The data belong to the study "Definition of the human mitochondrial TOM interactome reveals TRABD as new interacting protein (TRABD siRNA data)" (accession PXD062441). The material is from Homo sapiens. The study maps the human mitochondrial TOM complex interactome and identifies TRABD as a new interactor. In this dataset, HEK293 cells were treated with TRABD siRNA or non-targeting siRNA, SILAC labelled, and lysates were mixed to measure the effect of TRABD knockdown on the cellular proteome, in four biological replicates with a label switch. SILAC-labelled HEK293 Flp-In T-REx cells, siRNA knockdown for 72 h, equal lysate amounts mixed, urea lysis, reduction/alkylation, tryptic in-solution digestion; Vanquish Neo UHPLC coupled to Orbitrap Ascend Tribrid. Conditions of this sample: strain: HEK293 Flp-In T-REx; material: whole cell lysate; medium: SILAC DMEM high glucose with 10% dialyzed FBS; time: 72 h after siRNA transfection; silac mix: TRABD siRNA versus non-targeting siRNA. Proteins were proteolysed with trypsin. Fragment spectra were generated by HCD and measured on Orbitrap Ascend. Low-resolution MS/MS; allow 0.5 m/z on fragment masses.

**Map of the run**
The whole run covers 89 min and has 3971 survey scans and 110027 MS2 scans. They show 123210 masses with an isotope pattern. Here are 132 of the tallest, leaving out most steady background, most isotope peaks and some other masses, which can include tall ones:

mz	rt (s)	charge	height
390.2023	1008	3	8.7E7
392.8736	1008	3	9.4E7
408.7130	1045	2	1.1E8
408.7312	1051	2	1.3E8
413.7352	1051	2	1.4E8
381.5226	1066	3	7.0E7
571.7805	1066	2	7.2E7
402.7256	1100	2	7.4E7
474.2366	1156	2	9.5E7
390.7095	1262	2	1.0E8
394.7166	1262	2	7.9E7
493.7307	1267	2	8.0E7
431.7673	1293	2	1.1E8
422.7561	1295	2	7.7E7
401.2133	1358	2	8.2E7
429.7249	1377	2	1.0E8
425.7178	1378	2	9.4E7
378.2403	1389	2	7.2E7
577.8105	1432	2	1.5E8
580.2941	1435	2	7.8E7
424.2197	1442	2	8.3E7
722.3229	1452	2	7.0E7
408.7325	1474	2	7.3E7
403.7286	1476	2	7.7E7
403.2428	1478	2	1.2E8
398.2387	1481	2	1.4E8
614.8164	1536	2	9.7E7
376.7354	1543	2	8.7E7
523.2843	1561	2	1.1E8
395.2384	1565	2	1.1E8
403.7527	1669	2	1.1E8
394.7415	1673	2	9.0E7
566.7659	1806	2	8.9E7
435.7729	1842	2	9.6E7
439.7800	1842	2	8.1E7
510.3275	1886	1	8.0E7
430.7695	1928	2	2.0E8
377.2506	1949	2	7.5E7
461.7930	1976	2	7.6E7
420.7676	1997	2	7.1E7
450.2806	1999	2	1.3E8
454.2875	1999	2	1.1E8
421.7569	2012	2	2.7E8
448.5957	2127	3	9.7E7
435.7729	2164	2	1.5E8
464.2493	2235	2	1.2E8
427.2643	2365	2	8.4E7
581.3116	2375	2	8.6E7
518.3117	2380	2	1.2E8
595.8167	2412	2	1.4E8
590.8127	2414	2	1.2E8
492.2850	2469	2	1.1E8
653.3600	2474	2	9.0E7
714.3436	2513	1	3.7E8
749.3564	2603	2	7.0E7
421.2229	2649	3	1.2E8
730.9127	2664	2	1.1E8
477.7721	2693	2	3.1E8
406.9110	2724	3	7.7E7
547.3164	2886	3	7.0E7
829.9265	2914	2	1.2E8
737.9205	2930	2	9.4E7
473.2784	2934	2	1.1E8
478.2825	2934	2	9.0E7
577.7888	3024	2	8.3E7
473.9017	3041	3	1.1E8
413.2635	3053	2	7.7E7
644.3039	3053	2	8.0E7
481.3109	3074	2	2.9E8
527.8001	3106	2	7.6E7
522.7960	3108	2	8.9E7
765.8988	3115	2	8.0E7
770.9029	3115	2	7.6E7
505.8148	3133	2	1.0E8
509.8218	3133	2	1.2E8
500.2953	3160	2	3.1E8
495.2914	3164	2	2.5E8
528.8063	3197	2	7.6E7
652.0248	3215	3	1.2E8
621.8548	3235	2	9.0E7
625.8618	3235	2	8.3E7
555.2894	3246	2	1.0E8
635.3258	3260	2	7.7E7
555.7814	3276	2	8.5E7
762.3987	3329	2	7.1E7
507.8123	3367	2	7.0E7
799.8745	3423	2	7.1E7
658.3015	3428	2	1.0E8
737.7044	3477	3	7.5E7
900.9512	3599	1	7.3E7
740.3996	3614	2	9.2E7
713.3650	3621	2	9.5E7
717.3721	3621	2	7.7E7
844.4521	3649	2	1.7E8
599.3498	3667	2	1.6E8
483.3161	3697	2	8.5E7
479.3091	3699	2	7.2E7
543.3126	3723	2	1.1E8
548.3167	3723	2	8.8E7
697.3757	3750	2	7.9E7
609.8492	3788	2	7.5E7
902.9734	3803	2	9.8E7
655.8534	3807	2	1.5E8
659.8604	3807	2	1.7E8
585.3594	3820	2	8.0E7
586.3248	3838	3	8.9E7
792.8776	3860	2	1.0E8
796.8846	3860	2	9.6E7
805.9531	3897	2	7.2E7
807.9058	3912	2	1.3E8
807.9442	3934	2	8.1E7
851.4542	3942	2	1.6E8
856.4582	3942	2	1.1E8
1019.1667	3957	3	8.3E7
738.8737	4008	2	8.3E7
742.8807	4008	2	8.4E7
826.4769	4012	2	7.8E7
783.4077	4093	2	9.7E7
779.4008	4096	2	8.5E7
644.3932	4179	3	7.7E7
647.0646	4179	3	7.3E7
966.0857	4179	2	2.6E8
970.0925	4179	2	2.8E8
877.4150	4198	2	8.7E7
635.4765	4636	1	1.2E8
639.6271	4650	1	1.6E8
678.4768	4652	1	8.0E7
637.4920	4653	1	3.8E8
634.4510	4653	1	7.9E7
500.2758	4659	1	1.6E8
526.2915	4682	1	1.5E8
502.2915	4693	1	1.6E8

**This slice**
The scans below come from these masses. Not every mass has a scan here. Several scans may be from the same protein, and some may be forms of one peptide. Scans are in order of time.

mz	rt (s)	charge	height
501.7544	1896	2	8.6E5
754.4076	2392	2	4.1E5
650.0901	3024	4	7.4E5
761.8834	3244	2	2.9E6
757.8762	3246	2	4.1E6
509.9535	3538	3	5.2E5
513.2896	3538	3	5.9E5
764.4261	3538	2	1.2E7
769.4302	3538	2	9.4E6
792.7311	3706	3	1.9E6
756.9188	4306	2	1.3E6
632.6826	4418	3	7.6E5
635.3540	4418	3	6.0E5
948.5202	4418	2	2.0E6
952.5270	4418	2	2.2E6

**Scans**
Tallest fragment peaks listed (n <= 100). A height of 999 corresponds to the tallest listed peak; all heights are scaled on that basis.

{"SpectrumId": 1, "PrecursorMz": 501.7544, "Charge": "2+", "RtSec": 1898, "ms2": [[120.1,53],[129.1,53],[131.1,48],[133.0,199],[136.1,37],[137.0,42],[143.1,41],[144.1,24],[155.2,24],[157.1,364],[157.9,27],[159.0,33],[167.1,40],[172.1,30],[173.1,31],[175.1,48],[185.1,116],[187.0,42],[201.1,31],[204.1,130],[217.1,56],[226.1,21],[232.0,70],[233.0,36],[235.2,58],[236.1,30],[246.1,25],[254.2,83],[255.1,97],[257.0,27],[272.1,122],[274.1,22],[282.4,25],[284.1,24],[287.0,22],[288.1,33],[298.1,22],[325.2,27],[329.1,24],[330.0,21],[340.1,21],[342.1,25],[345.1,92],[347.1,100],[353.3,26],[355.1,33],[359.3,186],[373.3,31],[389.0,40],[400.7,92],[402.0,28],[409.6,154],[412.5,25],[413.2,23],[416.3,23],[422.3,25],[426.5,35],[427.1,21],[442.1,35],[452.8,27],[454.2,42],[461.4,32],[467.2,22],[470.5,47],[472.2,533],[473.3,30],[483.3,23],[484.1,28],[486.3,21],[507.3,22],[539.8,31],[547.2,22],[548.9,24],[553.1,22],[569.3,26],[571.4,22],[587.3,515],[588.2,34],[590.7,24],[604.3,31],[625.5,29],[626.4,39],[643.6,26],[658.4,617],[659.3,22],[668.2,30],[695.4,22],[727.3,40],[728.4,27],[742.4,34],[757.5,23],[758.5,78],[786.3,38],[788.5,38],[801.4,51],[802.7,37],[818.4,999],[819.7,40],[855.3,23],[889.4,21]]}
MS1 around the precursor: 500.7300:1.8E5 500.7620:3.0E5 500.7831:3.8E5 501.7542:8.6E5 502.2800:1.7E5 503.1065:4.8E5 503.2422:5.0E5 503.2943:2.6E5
Leading candidate: ALC[Carbamidomethyl]ADLSPR, 99%
Peaks accounted for:
y7+ 818.4
y6+ 658.4
y4+ 472.2
y5+ 587.3
a2+ 157.1
y3+ 359.3
y7++ 409.6
y2+ 272.1
b2+ 185.1
y2-NH3+ 255.1
y7-H2O++ 400.7
b3+ 345.1
y2-H2O+ 254.2
y1+ 175.1
b2-H2O+ 167.1
b6-H2O+ 626.4
y5+ 13C 588.2
y4+ 13C 473.3
y5-H2O+ 569.3
b4+ 416.3
y6+ 13C 659.3

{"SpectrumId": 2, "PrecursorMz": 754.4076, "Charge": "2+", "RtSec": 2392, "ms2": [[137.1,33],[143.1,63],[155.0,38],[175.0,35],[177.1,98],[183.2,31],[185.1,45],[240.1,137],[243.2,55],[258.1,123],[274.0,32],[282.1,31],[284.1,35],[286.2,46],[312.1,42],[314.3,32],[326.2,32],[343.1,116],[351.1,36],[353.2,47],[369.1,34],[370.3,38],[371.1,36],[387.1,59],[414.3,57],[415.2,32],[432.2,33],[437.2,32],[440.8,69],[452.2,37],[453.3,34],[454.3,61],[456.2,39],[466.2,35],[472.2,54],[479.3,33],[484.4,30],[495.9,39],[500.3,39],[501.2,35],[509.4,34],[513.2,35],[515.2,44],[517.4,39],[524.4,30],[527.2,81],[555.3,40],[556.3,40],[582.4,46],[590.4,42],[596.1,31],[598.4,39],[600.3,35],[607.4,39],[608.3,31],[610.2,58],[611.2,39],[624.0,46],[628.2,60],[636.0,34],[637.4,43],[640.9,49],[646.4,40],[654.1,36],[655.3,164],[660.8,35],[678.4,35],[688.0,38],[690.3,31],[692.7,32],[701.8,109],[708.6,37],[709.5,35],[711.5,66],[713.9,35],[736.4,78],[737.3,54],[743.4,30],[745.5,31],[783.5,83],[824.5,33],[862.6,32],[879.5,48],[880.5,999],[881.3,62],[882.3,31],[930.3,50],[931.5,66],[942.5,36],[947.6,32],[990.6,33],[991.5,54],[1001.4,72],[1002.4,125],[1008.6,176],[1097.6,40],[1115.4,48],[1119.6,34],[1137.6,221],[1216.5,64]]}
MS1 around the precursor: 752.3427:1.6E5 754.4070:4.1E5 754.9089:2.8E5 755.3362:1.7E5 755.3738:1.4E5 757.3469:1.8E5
Leading candidate: LSGLEQPQGALQTR[Label:13C(6)15N(4)], 99%
Peaks accounted for:
y8+ 880.5
y10+ 1137.6
y9+ 1008.6
y6+ 655.3
b3-H2O+ 240.1
b3+ 258.1
a4+ 343.1
y7+ 783.5
y4+ 527.2
b6-H2O+ 610.2
y3+ 414.3
y9-NH3+ 991.5
b4-H2O+ 353.2
y2+ 286.2
y1+ 185.1
y6-H2O+ 637.4
b5+ 500.3
y5+ 598.4
a6+ 600.3
y10-H2O+ 1119.6
y9-H2O+ 990.6
b2-H2O+ 183.2

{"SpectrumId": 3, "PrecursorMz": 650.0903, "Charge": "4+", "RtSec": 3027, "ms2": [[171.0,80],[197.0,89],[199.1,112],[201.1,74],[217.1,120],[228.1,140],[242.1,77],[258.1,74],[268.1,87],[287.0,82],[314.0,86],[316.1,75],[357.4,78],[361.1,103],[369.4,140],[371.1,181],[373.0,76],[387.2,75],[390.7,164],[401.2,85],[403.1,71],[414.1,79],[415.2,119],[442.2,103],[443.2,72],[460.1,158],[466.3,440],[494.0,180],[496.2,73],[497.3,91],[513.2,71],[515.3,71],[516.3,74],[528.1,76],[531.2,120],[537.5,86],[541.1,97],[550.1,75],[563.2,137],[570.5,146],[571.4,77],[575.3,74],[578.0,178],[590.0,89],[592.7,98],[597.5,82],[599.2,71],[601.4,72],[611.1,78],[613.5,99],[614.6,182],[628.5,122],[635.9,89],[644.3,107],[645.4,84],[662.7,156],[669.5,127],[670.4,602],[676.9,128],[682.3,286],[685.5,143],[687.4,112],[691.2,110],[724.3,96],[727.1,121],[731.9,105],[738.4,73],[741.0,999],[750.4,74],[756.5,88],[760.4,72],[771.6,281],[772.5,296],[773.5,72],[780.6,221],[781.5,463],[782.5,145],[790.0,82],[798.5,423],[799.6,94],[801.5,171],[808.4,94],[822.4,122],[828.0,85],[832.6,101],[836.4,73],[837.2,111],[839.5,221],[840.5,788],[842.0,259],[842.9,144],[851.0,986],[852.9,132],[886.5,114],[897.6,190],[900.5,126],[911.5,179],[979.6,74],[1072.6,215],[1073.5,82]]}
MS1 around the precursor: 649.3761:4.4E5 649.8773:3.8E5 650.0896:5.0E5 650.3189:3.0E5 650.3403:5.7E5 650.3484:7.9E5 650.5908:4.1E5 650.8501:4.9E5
Leading candidate: VGAVDADK[Label:13C(6)15N(2)]HHSLGGQYGVQGFPTIK[Label:13C(6)15N(2)], 99%
Peaks accounted for:
b15++ 741.0
b17++ 851.0
y6+ 670.4
y7-NH3+ 781.5
y4+ 466.3
y7+ 798.5
y15++ 780.6
y8+ 897.6
y7-NH3+ 13C 782.5
b3+ 228.1
y3+ 369.4
b14++ 676.9
b18++ 900.5
b7+ 628.5
b16++ 822.4
b5+ 442.2
y5+ 613.5
y7+ 13C 799.6
y2+ 268.1
b6+ 513.2

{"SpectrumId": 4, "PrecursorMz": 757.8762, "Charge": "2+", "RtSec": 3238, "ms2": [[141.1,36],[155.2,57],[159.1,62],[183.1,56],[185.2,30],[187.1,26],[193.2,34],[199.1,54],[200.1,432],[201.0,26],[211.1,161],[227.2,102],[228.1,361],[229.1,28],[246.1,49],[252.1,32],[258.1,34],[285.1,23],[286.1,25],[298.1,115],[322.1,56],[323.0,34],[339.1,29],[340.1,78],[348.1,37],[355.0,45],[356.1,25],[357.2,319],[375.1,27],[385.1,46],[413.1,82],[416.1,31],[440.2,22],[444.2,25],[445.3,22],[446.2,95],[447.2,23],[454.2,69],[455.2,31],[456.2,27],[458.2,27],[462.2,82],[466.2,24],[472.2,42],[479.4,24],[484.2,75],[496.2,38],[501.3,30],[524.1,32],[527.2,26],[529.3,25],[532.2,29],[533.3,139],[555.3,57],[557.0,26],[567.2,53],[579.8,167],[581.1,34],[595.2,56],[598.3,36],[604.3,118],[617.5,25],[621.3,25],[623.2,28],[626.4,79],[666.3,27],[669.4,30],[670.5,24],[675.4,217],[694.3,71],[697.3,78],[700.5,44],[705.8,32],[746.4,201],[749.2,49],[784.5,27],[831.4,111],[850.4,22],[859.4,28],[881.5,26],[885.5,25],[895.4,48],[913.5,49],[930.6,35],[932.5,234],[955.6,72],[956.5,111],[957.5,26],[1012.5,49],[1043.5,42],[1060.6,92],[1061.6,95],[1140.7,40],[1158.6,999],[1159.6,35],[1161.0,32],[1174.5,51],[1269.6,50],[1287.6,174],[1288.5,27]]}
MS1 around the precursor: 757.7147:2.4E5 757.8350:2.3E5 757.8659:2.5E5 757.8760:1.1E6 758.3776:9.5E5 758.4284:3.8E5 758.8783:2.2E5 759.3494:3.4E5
Leading candidate: NLEPEWAAAASEVK, 99%
Peaks accounted for:
y11+ 1158.6
a2+ 200.1
b2+ 228.1
b3+ 357.2
y9+ 932.5
y7+ 675.4
y8+ 746.4
y12+ 1287.6
y11++ 579.8
b2-NH3+ 211.1
y5+ 533.3
y6+ 604.3
y10+ 1061.6
y4+ 462.2
b3-NH3+ 340.1
b4+ 454.2
immonium W 159.1
a5+ 555.3
y2+ 246.1
y10-H2O+ 1043.5
y11+ 13C 1159.6
b3-H2O+ 339.1
y3+ 375.1
y12+ 13C 1288.5
y4-H2O+ 444.2

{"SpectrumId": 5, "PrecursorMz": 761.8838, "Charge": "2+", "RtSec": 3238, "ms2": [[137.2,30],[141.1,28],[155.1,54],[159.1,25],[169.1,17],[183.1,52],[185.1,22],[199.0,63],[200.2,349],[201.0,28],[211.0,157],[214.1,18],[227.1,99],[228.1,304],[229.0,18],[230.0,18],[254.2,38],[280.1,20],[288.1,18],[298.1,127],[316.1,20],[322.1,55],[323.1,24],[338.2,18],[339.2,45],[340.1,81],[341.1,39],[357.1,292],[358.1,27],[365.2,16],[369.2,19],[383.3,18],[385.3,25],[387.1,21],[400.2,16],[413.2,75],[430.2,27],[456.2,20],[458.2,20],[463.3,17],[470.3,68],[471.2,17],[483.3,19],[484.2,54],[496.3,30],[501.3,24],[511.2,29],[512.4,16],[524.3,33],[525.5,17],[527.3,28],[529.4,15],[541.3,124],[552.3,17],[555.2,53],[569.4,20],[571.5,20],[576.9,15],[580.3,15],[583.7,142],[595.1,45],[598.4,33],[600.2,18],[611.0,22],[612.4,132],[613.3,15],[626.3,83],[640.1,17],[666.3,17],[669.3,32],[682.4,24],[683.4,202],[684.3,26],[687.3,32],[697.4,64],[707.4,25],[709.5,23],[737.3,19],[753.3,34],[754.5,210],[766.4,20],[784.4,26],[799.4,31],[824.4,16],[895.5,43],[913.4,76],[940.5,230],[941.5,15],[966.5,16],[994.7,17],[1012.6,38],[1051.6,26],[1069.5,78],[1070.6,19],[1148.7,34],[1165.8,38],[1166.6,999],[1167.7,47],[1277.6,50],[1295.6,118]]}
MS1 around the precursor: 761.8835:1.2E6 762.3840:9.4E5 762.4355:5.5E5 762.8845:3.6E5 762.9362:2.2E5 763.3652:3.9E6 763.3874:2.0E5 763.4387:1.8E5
Against scan 4, the neutral mass is about 8.02 Da heavier. Recurring here: scan 4's b2+ and b3+. Shifted by that mass: that scan's y2+ to 254.2, y3+ to 383.3, y4+ to 470.3, y5+ to 541.3, y6+ to 612.4.
Leading candidate: NLEPEWAAAASEVK[Label:13C(6)15N(2)], 99%
Peaks accounted for:
y11+ 1166.6
a2+ 200.2
b2+ 228.1
b3+ 357.1
y9+ 940.5
y8+ 754.5
y7+ 683.4
b2-NH3+ 211.0
y11++ 583.7
y6+ 612.4
y5+ 541.3
y12+ 1295.6
b3-NH3+ 340.1
y10+ 1069.5
y4+ 470.3
y1+ 155.1
a5+ 555.2
y12-H2O+ 1277.6
y11+ 13C 1167.7
b3-H2O+ 339.2
y2+ 254.2
y11-H2O+ 1148.7
y5-NH3+ 524.3
y1-H2O+ 137.2
b3+ 13C 358.1
y7+ 13C 684.3
y10-H2O+ 1051.6
immonium W 159.1
y10+ 13C 1070.6
y3+ 383.3
y4+ 13C 471.2
y9+ 13C 941.5
y6+ 13C 613.3

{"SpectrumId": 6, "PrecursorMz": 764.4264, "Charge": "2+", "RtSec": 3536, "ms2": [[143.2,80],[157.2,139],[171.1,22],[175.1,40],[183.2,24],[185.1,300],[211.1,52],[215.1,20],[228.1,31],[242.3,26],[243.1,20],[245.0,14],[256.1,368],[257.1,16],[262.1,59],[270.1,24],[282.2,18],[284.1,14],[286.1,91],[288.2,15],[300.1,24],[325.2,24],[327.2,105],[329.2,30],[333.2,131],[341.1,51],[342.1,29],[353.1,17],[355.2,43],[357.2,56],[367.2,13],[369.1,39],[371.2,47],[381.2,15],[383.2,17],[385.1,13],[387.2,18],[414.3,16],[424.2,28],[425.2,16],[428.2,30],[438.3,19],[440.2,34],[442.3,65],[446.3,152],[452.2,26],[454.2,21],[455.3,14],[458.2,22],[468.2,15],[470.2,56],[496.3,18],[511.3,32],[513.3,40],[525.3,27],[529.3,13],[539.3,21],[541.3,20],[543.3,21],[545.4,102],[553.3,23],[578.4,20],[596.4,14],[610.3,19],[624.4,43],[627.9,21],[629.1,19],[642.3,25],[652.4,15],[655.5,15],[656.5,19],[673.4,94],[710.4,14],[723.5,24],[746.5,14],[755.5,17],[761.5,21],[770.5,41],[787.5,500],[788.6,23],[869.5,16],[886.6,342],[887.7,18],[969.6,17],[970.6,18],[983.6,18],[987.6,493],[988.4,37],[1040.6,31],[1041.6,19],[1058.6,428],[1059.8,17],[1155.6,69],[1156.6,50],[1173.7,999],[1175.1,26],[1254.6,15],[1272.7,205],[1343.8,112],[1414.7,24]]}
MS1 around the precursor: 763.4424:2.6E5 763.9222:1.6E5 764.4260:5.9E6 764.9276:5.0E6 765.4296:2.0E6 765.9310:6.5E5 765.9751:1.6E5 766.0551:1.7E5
Leading candidate: LAAVDATVNQVLASR, 99%
Peaks accounted for:
y11+ 1173.7
y7+ 787.5
y9+ 987.6
y10+ 1058.6
b3+ 256.1
y8+ 886.6
b2+ 185.1
y12+ 1272.7
y4+ 446.3
a2+ 157.2
y3+ 333.2
y13+ 1343.8
a4+ 327.2
y5+ 545.4
y6+ 673.4
y11-H2O+ 1155.6
a5+ 442.3
y2+ 262.1
b5+ 470.2
b7-H2O+ 624.4
b4+ 355.2
y7-NH3+ 770.5
y1+ 175.1
a6+ 513.3
y9+ 13C 988.4
y10-H2O+ 1040.6
y4-H2O+ 428.2
b5-H2O+ 452.2
b7+ 642.3
y14+ 1414.7
b8-H2O+ 723.5
y7+ 13C 788.6
b6+ 541.3
y8+ 13C 887.7
b10+ 983.6
y10+ 13C 1059.8

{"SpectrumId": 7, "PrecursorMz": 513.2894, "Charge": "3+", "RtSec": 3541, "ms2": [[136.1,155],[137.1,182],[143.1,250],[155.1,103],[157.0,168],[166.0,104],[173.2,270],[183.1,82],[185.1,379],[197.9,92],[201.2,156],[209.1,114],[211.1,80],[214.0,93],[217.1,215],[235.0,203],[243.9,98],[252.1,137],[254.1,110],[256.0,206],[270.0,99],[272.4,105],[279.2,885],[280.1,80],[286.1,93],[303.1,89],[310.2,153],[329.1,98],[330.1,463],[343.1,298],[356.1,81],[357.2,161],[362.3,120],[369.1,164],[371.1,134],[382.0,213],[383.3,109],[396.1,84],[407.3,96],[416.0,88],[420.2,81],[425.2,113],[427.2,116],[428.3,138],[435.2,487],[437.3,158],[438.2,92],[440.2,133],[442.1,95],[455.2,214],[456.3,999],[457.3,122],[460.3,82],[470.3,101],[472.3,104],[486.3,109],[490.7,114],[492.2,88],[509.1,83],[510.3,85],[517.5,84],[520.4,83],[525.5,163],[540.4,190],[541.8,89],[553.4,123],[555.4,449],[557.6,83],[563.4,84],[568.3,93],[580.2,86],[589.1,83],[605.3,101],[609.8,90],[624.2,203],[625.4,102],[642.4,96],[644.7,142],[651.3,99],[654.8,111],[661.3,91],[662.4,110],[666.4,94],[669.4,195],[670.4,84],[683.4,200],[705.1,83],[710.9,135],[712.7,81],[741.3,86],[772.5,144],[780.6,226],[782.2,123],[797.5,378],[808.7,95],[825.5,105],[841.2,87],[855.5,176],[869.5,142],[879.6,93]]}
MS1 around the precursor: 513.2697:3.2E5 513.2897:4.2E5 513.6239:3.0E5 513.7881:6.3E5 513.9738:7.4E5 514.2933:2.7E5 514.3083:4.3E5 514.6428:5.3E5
Relative to scan 6, this peptide measures about 10.01 Da heavier. Recurring here: that scan's b3+ and b5+. Moved by the same mass: that scan's y3+ to 343.1, y4+ to 456.3, y5+ to 555.4, y6+ to 683.4, y7+ to 797.5.
Leading candidate: LAAVDATVNQVLASR[Label:13C(6)15N(4)], 99%
Peaks accounted for:
y4+ 456.3
y5+ 555.4
y1+ or b2+ 185.1
y7+ 797.5
y3+ 343.1
b3+ 256.0
y6+ 683.4
b9+ 855.5
b9++ 428.3
y4+ 13C 457.3
b5+ 470.3
b11++ 541.8
b8+ 741.3

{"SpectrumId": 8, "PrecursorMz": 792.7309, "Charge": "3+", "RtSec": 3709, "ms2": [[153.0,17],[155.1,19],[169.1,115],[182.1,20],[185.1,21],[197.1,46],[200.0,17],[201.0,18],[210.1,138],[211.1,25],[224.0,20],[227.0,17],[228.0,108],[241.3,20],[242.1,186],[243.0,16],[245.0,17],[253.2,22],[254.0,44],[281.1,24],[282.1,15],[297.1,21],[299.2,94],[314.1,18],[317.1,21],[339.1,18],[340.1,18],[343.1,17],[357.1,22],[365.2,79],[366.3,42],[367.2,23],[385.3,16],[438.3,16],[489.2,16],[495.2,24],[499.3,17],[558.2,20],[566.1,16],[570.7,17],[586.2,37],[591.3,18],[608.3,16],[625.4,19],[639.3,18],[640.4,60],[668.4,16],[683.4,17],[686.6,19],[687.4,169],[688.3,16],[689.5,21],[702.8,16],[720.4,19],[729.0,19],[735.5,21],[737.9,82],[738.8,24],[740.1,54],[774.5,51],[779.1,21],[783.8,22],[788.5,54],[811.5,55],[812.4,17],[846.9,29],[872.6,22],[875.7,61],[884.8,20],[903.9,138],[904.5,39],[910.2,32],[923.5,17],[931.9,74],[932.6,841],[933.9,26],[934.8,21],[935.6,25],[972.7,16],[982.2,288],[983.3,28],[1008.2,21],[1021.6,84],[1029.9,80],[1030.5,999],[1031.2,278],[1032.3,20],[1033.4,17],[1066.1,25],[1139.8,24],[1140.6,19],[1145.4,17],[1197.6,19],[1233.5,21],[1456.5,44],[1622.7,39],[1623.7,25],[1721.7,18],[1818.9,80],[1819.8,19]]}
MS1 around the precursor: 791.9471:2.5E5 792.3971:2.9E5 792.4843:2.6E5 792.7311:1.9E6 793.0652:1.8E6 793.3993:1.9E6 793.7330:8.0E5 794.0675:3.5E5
Leading candidate: GSTAPVGGGAFPTIVER[Label:13C(6)15N(4)]EPWDGR[Label:13C(6)15N(4)], 99%
Peaks accounted for:
y19++ 1030.5
y17++ 932.6
y18++ 982.2
y2+ 242.1
y19+++ 687.4
y16++ 903.9
b3-H2O+ 228.0
b4-H2O+ 299.2
y19-H2O++ 1021.6
y12++ 737.9
y15++ 875.7
y5+ 640.4
y13++ 811.5
y14++ 846.9
y7+ 935.6
y20++ 1066.1
b6-H2O+ 495.2
y3+ 357.1
y11++ 689.5
b4+ 317.1
y1+ 185.1

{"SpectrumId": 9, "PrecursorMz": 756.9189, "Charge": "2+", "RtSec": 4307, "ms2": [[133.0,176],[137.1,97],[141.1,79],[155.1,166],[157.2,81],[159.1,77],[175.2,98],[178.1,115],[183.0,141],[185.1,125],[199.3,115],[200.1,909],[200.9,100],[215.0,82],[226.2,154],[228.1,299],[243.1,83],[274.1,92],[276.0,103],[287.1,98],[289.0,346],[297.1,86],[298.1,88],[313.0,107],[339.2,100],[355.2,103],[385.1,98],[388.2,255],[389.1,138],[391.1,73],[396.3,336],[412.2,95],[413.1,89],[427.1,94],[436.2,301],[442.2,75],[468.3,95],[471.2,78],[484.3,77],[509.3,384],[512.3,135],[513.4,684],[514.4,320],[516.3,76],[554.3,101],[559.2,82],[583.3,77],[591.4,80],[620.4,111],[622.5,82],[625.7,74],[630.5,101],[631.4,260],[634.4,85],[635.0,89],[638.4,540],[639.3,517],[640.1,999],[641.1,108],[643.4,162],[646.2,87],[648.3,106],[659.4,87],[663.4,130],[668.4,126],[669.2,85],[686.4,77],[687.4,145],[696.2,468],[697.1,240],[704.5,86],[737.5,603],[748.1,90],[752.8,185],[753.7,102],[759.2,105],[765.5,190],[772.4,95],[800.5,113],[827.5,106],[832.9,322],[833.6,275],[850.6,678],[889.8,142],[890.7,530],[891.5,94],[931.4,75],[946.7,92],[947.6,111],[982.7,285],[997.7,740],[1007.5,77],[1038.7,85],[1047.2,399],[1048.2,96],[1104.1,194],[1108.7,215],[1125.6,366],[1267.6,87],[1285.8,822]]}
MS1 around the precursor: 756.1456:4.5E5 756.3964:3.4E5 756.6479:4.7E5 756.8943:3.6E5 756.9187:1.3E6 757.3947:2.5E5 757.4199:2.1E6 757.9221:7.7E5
Leading candidate: NIC[Carbamidomethyl]QFLVEIGLAK[Label:13C(6)15N(2)], 99%
Peaks accounted for:
a2+ 200.1
y11+ 1285.8
y9+ 997.7
y8+ 850.6
y7+ 737.5
y6+ 638.4
y5+ 509.3
y10+ 1125.6
y4+ 396.3
b2+ 228.1
b3+ 388.2
y10-NH3+ 1108.7
y1+ 155.1
y11++ 643.4
y2+ 226.2
b5+ 663.4
y3+ 339.2
y1-H2O+ 137.1
precursor-H2O++ 748.1
b4+ 516.3

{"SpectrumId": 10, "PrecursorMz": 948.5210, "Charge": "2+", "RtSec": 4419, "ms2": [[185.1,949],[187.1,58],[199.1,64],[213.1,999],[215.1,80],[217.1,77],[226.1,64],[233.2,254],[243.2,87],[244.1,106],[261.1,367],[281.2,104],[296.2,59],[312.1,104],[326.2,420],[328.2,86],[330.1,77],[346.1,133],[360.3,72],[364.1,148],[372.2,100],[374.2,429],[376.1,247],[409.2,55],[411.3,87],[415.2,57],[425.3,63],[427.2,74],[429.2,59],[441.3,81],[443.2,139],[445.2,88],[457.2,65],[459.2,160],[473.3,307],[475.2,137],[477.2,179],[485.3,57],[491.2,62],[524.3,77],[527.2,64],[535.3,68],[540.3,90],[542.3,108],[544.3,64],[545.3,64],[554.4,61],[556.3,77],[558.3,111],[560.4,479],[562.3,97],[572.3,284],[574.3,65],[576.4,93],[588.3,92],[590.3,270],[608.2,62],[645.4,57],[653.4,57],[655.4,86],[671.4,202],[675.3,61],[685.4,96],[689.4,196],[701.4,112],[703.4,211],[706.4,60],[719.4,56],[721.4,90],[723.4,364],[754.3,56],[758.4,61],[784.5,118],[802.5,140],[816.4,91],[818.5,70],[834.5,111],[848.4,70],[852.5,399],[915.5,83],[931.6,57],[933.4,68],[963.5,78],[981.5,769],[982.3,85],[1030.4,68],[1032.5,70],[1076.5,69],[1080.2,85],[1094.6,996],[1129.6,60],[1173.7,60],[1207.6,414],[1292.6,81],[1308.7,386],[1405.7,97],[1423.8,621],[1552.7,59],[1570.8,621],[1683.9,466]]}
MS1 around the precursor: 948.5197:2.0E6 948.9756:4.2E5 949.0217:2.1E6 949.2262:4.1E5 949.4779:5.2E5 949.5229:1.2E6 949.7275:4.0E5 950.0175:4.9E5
Leading candidate: IVLFDTLLEEYSVLNK, 99%
Peaks accounted for:
b2+ 213.1
y9+ 1094.6
a2+ 185.1
y8+ 981.5
y12+ 1423.8
y13+ 1570.8
y5+ 560.4
y14+ 1683.9
y3+ 374.2
b3+ 326.2
y10+ 1207.6
y7+ 852.5
y11+ 1308.7
y2+ 261.1
y6+ 723.4
y4+ or b4+ 473.3
y12-H2O++ 703.4
b6-H2O+ 671.4
b6+ 689.4
b7+ 802.5
b7-H2O+ 784.5
y7-H2O+ 834.5
y5-H2O+ 542.3
y2-NH3+ 244.1
b12-H2O+ or y12-H2O+ 1405.7
b5+ 588.3
a4+ 445.2
y2-H2O+ 243.2
b8+ 915.5
y8-H2O+ 963.5
y9-H2O+ 1076.5
b10+ 1173.7
y6-NH3+ 706.4
y13-H2O+ 1552.7

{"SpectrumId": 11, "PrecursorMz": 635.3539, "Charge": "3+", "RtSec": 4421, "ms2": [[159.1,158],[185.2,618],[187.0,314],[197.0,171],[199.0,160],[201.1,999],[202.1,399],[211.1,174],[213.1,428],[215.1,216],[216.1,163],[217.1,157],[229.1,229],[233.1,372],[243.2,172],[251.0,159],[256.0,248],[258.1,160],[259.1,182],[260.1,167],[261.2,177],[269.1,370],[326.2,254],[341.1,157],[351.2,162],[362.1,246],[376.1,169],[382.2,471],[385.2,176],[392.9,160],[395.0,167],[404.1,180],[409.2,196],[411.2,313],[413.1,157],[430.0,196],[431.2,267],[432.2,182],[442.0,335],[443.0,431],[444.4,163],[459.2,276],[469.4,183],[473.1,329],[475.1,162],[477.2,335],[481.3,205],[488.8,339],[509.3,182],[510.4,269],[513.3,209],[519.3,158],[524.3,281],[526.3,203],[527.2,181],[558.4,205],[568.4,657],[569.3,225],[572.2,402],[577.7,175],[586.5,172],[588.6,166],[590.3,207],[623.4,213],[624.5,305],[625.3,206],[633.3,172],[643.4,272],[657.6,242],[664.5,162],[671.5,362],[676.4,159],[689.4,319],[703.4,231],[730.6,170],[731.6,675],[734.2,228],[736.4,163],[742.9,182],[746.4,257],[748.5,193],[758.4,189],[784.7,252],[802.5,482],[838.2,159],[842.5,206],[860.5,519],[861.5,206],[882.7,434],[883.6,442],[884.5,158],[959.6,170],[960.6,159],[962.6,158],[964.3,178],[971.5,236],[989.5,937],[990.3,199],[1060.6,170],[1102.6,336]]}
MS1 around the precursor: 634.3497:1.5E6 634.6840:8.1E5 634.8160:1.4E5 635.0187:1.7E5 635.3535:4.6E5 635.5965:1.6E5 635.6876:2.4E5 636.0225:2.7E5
Relative to scan 10, the neutral mass is about 8.01 Da heavier. Shared peaks include that scan's b2+, b3+, b6+ and b7+. Moved by the same mass: scan 10's y2+ to 269.1, y3+ to 382.2, y5+ to 568.4, y6+ to 731.6, y7+ to 860.5.
Leading candidate: IVLFDTLLEEYSVLNK[Label:13C(6)15N(2)], 99%
Peaks accounted for:
y8+ 989.5
y6+ 731.6
y5+ 568.4
a2+ 185.2
y7+ 860.5
b7+ 802.5
y3+ 382.2
b2+ 213.1
y2+ 269.1
y9+ 1102.6
b6+ 689.4
b3+ 326.2
y5+ 13C 569.3
y7-H2O+ 842.5
y7+ 13C 861.5
y4+ 481.3
y8+ 13C 990.3

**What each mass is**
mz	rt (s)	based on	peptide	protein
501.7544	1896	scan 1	ALC[Carbamidomethyl]ADLSPR	XPNPEP1
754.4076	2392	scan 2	LSGLEQPQGALQTR[Label:13C(6)15N(4)]	WDR74
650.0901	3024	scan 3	VGAVDADK[Label:13C(6)15N(2)]HHSLGGQYGVQGFPTIK[Label:13C(6)15N(2)]	PDIA6
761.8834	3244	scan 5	NLEPEWAAAASEVK[Label:13C(6)15N(2)]	PDIA6
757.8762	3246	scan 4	NLEPEWAAAASEVK	PDIA6
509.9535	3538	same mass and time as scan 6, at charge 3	LAAVDATVNQVLASR	PDIA6
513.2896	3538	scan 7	LAAVDATVNQVLASR[Label:13C(6)15N(4)]	PDIA6
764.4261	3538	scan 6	LAAVDATVNQVLASR	PDIA6
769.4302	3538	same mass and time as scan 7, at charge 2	LAAVDATVNQVLASR[Label:13C(6)15N(4)]	PDIA6
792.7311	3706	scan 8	GSTAPVGGGAFPTIVER[Label:13C(6)15N(4)]EPWDGR[Label:13C(6)15N(4)]	PDIA6
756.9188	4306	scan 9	NIC[Carbamidomethyl]QFLVEIGLAK[Label:13C(6)15N(2)]	EIF1
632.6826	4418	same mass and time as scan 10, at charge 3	IVLFDTLLEEYSVLNK	ZMPSTE24
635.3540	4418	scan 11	IVLFDTLLEEYSVLNK[Label:13C(6)15N(2)]	ZMPSTE24
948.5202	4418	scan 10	IVLFDTLLEEYSVLNK	ZMPSTE24
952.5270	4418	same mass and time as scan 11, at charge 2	IVLFDTLLEEYSVLNK[Label:13C(6)15N(2)]	ZMPSTE24

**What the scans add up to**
- Scans 3, 4, 5, 6, 7 and 8: 4 peptides of Protein disulfide-isomerase A6 (PDIA6, Q15084). These scans cover residues 78-102, 195-208, 217-231 and 393-415 of its 440 residues.